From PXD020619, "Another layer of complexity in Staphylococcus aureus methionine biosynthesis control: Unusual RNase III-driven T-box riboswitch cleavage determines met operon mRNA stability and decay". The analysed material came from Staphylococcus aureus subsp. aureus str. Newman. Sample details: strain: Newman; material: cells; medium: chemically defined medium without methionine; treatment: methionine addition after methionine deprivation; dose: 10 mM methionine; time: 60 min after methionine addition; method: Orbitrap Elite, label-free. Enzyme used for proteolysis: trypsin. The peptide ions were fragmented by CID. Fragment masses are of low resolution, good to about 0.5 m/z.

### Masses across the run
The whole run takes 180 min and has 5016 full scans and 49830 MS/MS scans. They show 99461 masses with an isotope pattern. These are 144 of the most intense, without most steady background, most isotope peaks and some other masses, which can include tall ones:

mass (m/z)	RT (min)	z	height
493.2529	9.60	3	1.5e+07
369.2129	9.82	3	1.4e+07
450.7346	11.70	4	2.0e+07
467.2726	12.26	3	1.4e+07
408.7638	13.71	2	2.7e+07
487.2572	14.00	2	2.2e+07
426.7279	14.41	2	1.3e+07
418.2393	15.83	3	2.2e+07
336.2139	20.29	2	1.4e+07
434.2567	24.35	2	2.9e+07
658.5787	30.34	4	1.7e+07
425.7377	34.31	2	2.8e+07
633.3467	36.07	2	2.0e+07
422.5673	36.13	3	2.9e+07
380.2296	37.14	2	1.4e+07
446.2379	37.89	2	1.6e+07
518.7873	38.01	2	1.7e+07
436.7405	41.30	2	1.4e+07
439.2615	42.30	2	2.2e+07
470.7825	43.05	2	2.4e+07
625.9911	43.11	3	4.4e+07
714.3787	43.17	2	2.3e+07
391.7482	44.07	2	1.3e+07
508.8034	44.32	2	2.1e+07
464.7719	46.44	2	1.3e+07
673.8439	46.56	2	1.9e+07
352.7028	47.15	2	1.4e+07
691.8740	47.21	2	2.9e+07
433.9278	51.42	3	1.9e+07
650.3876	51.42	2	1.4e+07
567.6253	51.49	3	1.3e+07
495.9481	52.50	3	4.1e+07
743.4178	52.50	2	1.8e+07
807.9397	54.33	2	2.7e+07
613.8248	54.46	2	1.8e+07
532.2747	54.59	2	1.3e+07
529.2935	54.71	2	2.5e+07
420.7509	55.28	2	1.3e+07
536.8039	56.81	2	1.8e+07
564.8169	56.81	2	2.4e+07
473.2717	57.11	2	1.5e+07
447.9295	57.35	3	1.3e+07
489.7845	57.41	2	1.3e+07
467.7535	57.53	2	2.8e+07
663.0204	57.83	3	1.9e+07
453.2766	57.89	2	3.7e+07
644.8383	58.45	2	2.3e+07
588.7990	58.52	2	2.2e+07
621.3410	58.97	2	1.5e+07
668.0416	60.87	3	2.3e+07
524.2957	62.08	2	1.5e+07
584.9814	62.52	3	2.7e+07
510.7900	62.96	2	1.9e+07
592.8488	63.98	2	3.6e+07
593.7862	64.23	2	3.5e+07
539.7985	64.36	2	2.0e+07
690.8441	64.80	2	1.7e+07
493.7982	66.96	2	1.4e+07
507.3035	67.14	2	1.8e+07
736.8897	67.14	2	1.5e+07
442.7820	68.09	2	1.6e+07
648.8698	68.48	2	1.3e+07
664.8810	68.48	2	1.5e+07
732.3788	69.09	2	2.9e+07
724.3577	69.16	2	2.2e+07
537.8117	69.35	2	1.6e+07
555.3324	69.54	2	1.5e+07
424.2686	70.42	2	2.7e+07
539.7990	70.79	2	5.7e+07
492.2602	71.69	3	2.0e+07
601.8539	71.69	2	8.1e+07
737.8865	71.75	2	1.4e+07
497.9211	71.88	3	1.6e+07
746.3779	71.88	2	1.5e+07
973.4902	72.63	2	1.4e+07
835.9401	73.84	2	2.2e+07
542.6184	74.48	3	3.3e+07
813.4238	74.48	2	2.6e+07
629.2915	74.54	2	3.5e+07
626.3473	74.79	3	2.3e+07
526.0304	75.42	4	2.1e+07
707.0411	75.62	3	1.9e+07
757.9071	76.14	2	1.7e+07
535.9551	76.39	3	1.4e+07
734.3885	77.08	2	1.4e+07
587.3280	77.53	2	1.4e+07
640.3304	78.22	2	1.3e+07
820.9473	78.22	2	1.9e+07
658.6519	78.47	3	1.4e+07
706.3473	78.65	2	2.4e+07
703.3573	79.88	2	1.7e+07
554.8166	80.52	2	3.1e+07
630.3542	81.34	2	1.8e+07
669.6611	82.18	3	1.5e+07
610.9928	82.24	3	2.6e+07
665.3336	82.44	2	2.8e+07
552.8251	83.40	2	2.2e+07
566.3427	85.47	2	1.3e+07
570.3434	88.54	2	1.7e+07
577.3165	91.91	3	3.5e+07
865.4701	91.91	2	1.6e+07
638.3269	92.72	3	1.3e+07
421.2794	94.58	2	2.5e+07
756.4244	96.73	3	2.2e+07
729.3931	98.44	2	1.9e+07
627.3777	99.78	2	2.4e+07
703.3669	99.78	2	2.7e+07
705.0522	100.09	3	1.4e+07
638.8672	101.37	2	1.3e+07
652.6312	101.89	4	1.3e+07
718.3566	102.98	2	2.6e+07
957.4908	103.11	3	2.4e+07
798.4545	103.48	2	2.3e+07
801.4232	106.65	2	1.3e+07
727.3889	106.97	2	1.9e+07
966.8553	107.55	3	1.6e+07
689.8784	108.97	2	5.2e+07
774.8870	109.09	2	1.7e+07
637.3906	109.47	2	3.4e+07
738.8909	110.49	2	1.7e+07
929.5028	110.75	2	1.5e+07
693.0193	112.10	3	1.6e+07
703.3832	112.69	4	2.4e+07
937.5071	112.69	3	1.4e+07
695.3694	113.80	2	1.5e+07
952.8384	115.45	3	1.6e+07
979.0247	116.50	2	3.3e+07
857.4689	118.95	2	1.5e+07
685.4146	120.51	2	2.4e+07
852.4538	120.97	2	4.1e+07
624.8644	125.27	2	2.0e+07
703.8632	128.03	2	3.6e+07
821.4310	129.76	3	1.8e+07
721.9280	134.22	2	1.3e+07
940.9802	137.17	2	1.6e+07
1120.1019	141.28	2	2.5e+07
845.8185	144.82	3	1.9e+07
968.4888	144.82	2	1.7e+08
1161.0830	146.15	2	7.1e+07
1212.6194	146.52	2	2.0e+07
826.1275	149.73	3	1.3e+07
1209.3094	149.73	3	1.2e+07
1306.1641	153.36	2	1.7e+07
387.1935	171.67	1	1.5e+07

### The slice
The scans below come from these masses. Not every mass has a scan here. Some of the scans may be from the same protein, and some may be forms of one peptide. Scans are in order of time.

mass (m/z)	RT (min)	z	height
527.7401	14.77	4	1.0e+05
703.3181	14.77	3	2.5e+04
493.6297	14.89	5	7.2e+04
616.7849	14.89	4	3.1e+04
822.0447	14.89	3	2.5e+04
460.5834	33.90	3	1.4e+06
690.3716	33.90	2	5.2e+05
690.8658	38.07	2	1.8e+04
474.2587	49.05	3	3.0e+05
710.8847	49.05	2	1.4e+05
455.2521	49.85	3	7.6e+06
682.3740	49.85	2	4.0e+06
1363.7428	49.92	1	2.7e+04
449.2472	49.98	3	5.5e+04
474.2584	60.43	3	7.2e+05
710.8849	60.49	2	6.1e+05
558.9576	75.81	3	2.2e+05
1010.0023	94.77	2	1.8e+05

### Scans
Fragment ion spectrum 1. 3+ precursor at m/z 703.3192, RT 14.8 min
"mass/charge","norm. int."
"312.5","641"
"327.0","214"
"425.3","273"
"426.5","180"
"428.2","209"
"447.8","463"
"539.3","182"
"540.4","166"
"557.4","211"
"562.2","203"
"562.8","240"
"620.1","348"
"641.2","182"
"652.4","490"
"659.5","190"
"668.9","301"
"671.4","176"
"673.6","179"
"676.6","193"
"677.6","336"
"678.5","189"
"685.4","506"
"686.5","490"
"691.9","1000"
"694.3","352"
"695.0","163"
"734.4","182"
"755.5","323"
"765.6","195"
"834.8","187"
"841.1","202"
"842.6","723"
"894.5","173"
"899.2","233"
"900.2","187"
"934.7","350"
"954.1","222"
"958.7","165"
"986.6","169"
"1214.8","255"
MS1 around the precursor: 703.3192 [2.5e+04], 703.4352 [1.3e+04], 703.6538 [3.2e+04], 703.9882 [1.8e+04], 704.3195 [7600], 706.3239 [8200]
First choice: ARAESHLENDDDNTDIHR (99%)
Source protein: ATP synthase epsilon chain (atpC, A6QIU6)
Ions assigned:
312.5,y2
327.0,b6²⁺
425.3,y3
428.2,b4
447.8,b8²⁺
562.2,b10²⁺ or b15³⁺
620.1,b11²⁺
641.2,y5
652.4,b6
677.6,b12²⁺
734.4,b13²⁺
755.5,y6
765.6,b7
841.1,y14²⁺
842.6,b15²⁺
894.5,b8
899.2,b16²⁺
958.7,b17-H2O²⁺
1214.8,y10

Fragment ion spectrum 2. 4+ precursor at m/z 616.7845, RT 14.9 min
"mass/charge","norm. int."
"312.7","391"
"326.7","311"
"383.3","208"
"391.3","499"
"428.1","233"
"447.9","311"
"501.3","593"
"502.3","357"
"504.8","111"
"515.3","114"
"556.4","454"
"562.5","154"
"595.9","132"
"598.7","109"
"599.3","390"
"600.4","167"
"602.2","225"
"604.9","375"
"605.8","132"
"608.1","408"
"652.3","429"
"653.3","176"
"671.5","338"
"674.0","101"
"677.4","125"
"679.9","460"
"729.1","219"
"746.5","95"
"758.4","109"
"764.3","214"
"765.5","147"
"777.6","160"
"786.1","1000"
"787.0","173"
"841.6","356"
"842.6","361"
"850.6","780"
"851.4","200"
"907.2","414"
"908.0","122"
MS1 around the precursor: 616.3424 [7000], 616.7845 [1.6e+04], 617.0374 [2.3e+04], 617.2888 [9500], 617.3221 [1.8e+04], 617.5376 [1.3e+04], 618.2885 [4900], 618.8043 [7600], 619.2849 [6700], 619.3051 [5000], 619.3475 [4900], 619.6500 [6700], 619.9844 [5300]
Compared with scan 1, this peptide measures about 356.17 Da heavier. Recurring here: that scan's b4, b6, b6²⁺, b12²⁺ and b15²⁺.
First choice: ARAESHLENDDDNTDIHRAER (99%)
Source protein: ATP synthase epsilon chain (atpC, A6QIU6)
Ions assigned:
326.7,b6²⁺
383.3,b7²⁺
391.3,y6²⁺
428.1,b4
447.9,b8²⁺ or y11³⁺
504.8,b9²⁺
515.3,b5
562.5,b10²⁺
604.9,y15³⁺ or y10-H2O²⁺
652.3,b6
653.3,b6 iso1
671.5,y11²⁺
677.4,b12²⁺
679.9,y17³⁺
729.1,y12²⁺
746.5,y19³⁺
764.3,y6-NH3 or b20³⁺
786.1,y13²⁺
842.6,b15²⁺
850.6,y14²⁺
907.2,y15²⁺

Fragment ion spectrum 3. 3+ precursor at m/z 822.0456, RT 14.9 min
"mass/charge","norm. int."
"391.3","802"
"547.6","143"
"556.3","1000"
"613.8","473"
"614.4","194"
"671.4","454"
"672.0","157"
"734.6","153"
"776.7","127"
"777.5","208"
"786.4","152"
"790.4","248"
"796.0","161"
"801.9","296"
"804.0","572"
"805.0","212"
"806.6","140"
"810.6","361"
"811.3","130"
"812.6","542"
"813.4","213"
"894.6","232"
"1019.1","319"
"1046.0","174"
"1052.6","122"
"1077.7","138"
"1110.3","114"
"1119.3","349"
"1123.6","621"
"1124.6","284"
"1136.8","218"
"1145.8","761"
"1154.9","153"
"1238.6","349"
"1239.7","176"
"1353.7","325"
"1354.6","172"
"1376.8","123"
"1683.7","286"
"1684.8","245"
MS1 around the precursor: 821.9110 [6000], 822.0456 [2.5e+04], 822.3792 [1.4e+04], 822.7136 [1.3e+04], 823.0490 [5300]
Compared with scan 1, this peptide measures about 356.18 Da heavier. Shared peaks include scan 1's b8 and b13²⁺. Moved by the same mass, divided by the ion's charge: that scan's y14²⁺ to 1019.1 (y17²⁺ here).
First choice: ARAESHLENDDDNTDIHRAER (99%)
Source protein: ATP synthase epsilon chain (atpC, A6QIU6)
Ions assigned:
391.3,y6²⁺
556.3,y9²⁺
613.8,y10²⁺
671.4,y11²⁺
734.6,b13²⁺
894.6,b8
1019.1,y17²⁺
1046.0,b18²⁺
1119.3,y19²⁺
1123.6,b10
1124.6,b10 iso1
1136.8,b20-H2O²⁺
1145.8,b20²⁺
1238.6,b11
1239.7,b11 iso1
1353.7,b12
1354.6,b12 iso1
1683.7,b15
1684.8,b15 iso1

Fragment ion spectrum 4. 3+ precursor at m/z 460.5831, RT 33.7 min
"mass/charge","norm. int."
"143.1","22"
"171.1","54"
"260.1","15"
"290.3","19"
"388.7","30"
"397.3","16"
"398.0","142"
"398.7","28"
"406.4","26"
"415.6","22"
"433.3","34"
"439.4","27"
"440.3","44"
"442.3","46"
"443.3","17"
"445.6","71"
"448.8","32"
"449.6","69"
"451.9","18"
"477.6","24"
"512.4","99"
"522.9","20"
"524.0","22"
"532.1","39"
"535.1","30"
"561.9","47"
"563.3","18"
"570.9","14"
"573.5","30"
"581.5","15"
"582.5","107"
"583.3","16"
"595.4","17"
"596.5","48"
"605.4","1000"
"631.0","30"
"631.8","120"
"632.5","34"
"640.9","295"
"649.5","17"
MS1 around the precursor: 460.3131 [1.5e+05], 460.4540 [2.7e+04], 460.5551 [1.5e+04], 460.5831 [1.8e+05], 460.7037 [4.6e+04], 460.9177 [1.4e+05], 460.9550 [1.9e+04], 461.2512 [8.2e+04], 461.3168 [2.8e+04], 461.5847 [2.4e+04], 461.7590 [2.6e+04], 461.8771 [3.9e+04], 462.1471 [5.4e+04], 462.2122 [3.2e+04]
First choice: VASVNIM[+15.9949]NYKPK (99%)
Source protein: Large ribosomal subunit protein uL23 (rplW, A6QJ90)
Ions assigned:
143.1,a2
171.1,b2
398.7,y6²⁺
512.4,y8²⁺
561.9,y9²⁺
605.4,y10²⁺
631.8,y11-H2O²⁺
640.9,y11²⁺

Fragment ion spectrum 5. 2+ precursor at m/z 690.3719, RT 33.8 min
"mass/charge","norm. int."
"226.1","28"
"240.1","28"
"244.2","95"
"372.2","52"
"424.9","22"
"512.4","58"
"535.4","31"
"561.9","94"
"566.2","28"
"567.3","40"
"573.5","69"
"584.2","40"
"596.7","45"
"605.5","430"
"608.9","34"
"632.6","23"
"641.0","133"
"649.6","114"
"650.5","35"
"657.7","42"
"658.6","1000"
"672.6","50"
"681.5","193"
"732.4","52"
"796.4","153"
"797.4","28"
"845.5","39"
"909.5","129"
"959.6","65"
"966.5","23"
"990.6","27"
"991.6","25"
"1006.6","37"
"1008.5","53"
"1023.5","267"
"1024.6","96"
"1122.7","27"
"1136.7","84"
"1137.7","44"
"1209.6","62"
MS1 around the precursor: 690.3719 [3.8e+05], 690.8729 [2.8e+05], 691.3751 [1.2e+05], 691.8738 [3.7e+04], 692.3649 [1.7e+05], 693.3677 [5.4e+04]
Same neutral mass as scan 4, in a different charge state and at about the same time. Recurring here: scan 4's y8²⁺, y9²⁺, y10²⁺ and y11²⁺.
First choice: VASVNIM[+15.9949]NYKPK (99%)
Source protein: Large ribosomal subunit protein uL23 (rplW, A6QJ90)
Ions assigned:
226.1,y2-H2O
240.1,b3-H2O
244.2,y2
372.2,y3
512.4,y8²⁺
535.4,y4
561.9,y9²⁺
567.3,b6-NH3
584.2,b6
605.5,y10²⁺
641.0,y11²⁺
649.6,y5
650.5,y5 iso1
681.5,prec-H2O²⁺
796.4,y6
797.4,y6 iso1
845.5,b8
909.5,y7
990.6,b9-H2O
1006.6,y8-NH3
1008.5,b9
1023.5,y8
1024.6,y8 iso1
1122.7,y9
1136.7,b10
1137.7,b10 iso1
1209.6,y10

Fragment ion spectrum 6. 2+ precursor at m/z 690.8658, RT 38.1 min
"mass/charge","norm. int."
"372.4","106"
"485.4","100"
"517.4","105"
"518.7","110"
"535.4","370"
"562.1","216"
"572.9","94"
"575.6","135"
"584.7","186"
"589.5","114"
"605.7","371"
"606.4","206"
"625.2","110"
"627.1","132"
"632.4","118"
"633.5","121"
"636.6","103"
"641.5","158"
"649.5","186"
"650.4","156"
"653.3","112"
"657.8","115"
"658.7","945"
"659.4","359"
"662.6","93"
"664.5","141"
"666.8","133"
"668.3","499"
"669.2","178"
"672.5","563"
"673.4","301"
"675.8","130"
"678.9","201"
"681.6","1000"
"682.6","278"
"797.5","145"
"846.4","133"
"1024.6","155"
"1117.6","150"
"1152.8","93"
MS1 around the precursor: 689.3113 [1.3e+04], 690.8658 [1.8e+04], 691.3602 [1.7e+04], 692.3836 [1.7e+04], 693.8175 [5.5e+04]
Relative to scan 5, the neutral mass is about 0.99 Da heavier. Shared peaks include that scan's y3, y4, y10²⁺ and y11²⁺.
First choice: VASVNIM[+15.9949]N[+0.9840]YKPK (99%)
Source protein: Large ribosomal subunit protein uL23 (rplW, A6QJ90)
Ions assigned:
372.4,y3
517.4,y4-H2O
535.4,y4
605.7,y10²⁺
632.4,y5-H2O
641.5,y11²⁺
650.4,y5
681.6,prec-H2O²⁺
797.5,y6
846.4,b8
1024.6,y8

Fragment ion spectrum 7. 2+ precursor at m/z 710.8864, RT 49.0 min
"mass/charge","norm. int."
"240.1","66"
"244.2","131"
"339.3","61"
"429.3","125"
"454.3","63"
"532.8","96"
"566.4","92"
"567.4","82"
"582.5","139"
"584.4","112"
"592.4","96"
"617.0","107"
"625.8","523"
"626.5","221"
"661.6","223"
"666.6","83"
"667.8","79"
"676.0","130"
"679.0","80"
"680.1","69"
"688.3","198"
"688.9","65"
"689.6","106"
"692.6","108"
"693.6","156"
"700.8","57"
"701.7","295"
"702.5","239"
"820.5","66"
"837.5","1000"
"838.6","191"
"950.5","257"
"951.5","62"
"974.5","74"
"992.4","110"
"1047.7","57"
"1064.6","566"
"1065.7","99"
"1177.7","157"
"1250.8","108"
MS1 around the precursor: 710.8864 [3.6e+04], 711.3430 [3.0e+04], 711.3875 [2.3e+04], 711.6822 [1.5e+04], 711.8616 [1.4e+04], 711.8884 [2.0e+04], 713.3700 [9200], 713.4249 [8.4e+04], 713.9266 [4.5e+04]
Against scan 5, the neutral mass is about 41.03 Da heavier. Recurring here: that scan's b6 and y2. Moved by the same mass, divided by the ion's charge: scan 5's b10 to 1177.7, y6 to 837.5, y7 to 950.5, y8 to 1064.6, y8²⁺ to 532.8.
First choice: VASVNIMNYK[+57.0215]PK (90%)
Source protein: Large ribosomal subunit protein uL23 (rplW, A6QJ90)
Ions assigned:
240.1,b3-H2O
244.2,y2
339.3,b4-H2O
429.3,y3
454.3,b5-NH3
532.8,y8²⁺
566.4,b6-H2O
582.5,y9²⁺
584.4,b6
592.4,y4
617.0,y10-H2O²⁺
625.8,y10²⁺
661.6,y11²⁺
820.5,y6-NH3
837.5,y6
838.6,y6 iso1
950.5,y7
951.5,y7 iso1
974.5,b9-H2O
992.4,b9
1047.7,y8-NH3
1064.6,y8
1065.7,y8 iso1
1177.7,b10
1250.8,y10

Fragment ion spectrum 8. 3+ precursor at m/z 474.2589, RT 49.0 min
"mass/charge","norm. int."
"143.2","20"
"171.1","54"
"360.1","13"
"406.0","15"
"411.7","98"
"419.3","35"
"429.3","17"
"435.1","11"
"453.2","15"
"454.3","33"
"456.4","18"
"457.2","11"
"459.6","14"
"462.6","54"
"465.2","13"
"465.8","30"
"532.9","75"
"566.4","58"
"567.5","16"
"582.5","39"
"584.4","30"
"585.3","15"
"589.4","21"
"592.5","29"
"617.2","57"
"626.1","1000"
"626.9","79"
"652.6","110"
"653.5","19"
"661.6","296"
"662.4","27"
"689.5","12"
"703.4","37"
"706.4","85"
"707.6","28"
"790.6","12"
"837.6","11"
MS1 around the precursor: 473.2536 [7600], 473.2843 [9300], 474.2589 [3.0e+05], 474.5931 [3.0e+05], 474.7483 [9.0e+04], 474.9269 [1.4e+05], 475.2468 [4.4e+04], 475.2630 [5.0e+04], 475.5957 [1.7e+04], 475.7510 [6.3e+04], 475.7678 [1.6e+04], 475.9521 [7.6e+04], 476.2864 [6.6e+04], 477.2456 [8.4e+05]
Same neutral mass as scan 7, in a different charge state and at about the same time. The peaks in common include scan 7's b6, y4, y8²⁺, y9²⁺, y10²⁺ and y11²⁺.
First choice: VASVNIMNYK[+57.0215]PK (85%); alternatively none of these (15%)
Source protein: Large ribosomal subunit protein uL23 (rplW, A6QJ90)
Ions assigned:
171.1,b2
411.7,y10-H2O³⁺
419.3,y6²⁺
454.3,b5-NH3
532.9,y8²⁺
566.4,b6-H2O
567.5,b6-H2O iso1
582.5,y9²⁺
584.4,b6
585.3,b6 iso1
589.4,b10²⁺
592.5,y4
626.1,y10²⁺
652.6,y11-H2O²⁺
661.6,y11²⁺
706.4,y5
707.6,y5 iso1

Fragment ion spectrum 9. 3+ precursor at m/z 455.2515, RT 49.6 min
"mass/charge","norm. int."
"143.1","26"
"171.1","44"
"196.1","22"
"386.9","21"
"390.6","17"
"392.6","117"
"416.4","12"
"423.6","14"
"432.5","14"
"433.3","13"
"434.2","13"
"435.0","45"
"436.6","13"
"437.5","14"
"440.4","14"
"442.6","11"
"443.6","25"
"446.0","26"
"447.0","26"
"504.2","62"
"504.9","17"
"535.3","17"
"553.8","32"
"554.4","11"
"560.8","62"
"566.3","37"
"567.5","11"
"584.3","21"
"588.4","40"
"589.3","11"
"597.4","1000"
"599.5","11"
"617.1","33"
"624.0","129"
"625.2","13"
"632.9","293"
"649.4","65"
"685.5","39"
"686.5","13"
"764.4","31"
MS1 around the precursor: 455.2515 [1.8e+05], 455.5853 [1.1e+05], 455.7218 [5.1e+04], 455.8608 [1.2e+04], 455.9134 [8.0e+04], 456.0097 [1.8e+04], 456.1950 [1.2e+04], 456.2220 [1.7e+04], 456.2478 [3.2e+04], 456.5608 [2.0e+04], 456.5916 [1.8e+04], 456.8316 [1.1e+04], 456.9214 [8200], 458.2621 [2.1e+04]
Compared with scan 8, this peptide measures about 57.02 Da lighter. Recurring here: scan 8's b2 and b6. Shifted by that mass, divided by the ion's charge: that scan's b10²⁺ to 560.8, y5 to 649.4, y8²⁺ to 504.2, y9²⁺ to 553.8, y10²⁺ to 597.4.
First choice: VASVNIMNYKPK (99%)
Source protein: Large ribosomal subunit protein uL23 (rplW, A6QJ90)
Ions assigned:
143.1,a2
171.1,b2
392.6,y10-H2O³⁺
504.2,y8²⁺
553.8,y9²⁺
560.8,b10²⁺
566.3,b6-H2O
567.5,b6-H2O iso1
584.3,b6
588.4,y10-H2O²⁺
597.4,y10²⁺
624.0,y11-H2O²⁺
632.9,y11²⁺
649.4,y5

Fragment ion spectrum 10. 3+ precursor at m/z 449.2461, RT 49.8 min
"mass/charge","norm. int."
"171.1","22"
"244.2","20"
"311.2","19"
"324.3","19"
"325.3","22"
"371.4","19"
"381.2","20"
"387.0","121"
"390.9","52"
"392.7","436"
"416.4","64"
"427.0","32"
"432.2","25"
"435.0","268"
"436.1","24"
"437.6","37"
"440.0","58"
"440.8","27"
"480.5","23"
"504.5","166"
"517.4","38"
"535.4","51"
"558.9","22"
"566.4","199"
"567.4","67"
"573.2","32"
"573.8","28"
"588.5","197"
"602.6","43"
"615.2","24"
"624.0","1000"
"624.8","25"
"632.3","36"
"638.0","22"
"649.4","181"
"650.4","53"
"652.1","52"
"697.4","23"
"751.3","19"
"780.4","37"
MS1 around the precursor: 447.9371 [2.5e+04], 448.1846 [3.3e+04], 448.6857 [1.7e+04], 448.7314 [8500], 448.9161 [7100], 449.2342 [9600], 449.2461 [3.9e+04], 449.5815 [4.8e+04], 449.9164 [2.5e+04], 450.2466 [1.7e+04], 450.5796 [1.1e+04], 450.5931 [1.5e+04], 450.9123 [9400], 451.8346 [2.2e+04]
Against scan 9, this peptide measures about 18.02 Da lighter. Recurring here: scan 9's b2, y5 and y8²⁺. Moved by the same mass, divided by the ion's charge: that scan's b6 to 566.4, y10²⁺ to 588.5, y11²⁺ to 624.0.
First choice: VAS[-18.0106]VNIMNYKPK (85%); alternatively none of these (15%)
Source protein: Large ribosomal subunit protein uL23 (rplW, A6QJ90)
Ions assigned:
171.1,b2
244.2,y2
325.3,y5²⁺
387.0,y10-H2O³⁺ or y10-NH3³⁺
390.9,y6²⁺
392.7,y10³⁺
504.5,y8²⁺
517.4,y4-H2O
535.4,y4
566.4,b6
567.4,b6 iso1
588.5,y10²⁺
624.0,y11²⁺
632.3,y5-NH3
649.4,y5
650.4,y5 iso1
697.4,b7
780.4,y6

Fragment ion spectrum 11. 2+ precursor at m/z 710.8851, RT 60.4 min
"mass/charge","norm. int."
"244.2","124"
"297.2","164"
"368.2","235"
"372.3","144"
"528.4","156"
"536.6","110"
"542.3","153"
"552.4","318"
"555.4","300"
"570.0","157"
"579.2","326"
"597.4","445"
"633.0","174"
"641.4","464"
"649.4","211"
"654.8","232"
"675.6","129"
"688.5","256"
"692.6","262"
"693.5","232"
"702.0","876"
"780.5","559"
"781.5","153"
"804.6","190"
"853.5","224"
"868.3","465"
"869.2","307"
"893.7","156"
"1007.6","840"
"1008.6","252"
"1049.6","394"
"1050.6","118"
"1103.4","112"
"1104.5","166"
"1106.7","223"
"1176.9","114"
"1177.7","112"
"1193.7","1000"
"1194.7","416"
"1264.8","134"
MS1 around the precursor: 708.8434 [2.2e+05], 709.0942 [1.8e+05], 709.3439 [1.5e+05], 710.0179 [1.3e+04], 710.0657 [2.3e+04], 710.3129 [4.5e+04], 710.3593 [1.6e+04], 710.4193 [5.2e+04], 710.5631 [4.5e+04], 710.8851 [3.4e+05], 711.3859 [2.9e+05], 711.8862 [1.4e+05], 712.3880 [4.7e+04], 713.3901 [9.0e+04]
Against scan 9, the neutral mass is about 57.02 Da heavier. Recurring here: that scan's y5, y10²⁺ and y11²⁺. Shifted by that mass: scan 9's b6 to 641.4.
First choice: [+57.0215]-VASVNIMNYKPK (90%)
Source protein: Large ribosomal subunit protein uL23 (rplW, A6QJ90)
Ions assigned:
244.2,y2
297.2,b3-H2O
372.3,y3
528.4,b5
597.4,y10²⁺
633.0,y11²⁺
641.4,b6
649.4,y5
702.0,prec-H2O²⁺
780.5,y6
781.5,y6 iso1
893.7,y7
1007.6,y8
1008.6,y8 iso1
1049.6,b9
1050.6,b9 iso1
1106.7,y9
1193.7,y10
1194.7,y10 iso1
1264.8,y11

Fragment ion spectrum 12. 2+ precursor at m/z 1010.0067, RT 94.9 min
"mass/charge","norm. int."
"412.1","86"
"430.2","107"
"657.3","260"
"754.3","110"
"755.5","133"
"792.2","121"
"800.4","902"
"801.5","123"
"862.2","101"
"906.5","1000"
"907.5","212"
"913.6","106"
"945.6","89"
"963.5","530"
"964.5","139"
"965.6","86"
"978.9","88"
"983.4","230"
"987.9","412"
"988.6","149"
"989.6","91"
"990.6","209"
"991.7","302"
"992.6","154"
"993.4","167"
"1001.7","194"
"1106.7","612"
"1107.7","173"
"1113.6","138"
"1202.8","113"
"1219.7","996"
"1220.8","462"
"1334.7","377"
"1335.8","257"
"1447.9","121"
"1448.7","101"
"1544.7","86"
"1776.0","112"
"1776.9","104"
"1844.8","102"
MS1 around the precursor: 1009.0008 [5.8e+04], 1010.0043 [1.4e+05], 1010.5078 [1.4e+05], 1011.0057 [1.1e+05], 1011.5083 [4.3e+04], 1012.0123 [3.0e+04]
First choice: M[+15.9949]NT[-18.0106]LNLDIVTPNGSVYNR (35%); alternatively none of these (65%)
Source protein: ATP synthase epsilon chain (atpC, A6QIU6), if the peptide is right
Ions assigned:
430.2,a4
657.3,a6
800.4,b7
801.5,b7 iso1
906.5,y8
907.5,y8 iso1
913.6,b8
1106.7,y10
1107.7,y10 iso1
1113.6,b10
1219.7,y11
1220.8,y11 iso1
1334.7,y12
1335.8,y12 iso1
1447.9,y13
1448.7,y13 iso1
1544.7,y14-NH3
1844.8,b17

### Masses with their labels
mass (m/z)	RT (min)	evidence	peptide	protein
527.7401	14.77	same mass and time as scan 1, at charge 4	ARAESHLENDDDNTDIHR	atpC
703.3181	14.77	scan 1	ARAESHLENDDDNTDIHR	atpC
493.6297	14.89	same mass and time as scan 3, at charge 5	ARAESHLENDDDNTDIHRAER	atpC
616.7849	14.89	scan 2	ARAESHLENDDDNTDIHRAER	atpC
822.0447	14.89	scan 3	ARAESHLENDDDNTDIHRAER	atpC
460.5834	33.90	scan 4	VASVNIM[+15.9949]NYKPK	rplW
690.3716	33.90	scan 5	VASVNIM[+15.9949]NYKPK	rplW
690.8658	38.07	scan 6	VASVNIM[+15.9949]N[+0.9840]YKPK	rplW
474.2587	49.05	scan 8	VASVNIMNYK[+57.0215]PK	rplW
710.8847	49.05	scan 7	VASVNIMNYK[+57.0215]PK	rplW
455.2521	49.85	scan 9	VASVNIMNYKPK	rplW
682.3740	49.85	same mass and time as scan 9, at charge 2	VASVNIMNYKPK	rplW
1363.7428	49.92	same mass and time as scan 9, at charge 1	VASVNIMNYKPK	rplW
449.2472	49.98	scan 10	VAS[-18.0106]VNIMNYKPK	rplW
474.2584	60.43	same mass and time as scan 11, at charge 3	[+57.0215]-VASVNIMNYKPK	rplW
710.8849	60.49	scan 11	[+57.0215]-VASVNIMNYKPK	rplW
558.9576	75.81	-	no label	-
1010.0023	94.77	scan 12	M[+15.9949]NT[-18.0106]LNLDIVTPNGSVYNR (only a guess)	atpC, if the peptide is right

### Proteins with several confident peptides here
- Scans 1, 2 and 3: 2 peptides of ATP synthase epsilon chain (atpC, A6QIU6). These scans cover residues 99-119 of its 134 residues. Scan 12 may belong here too.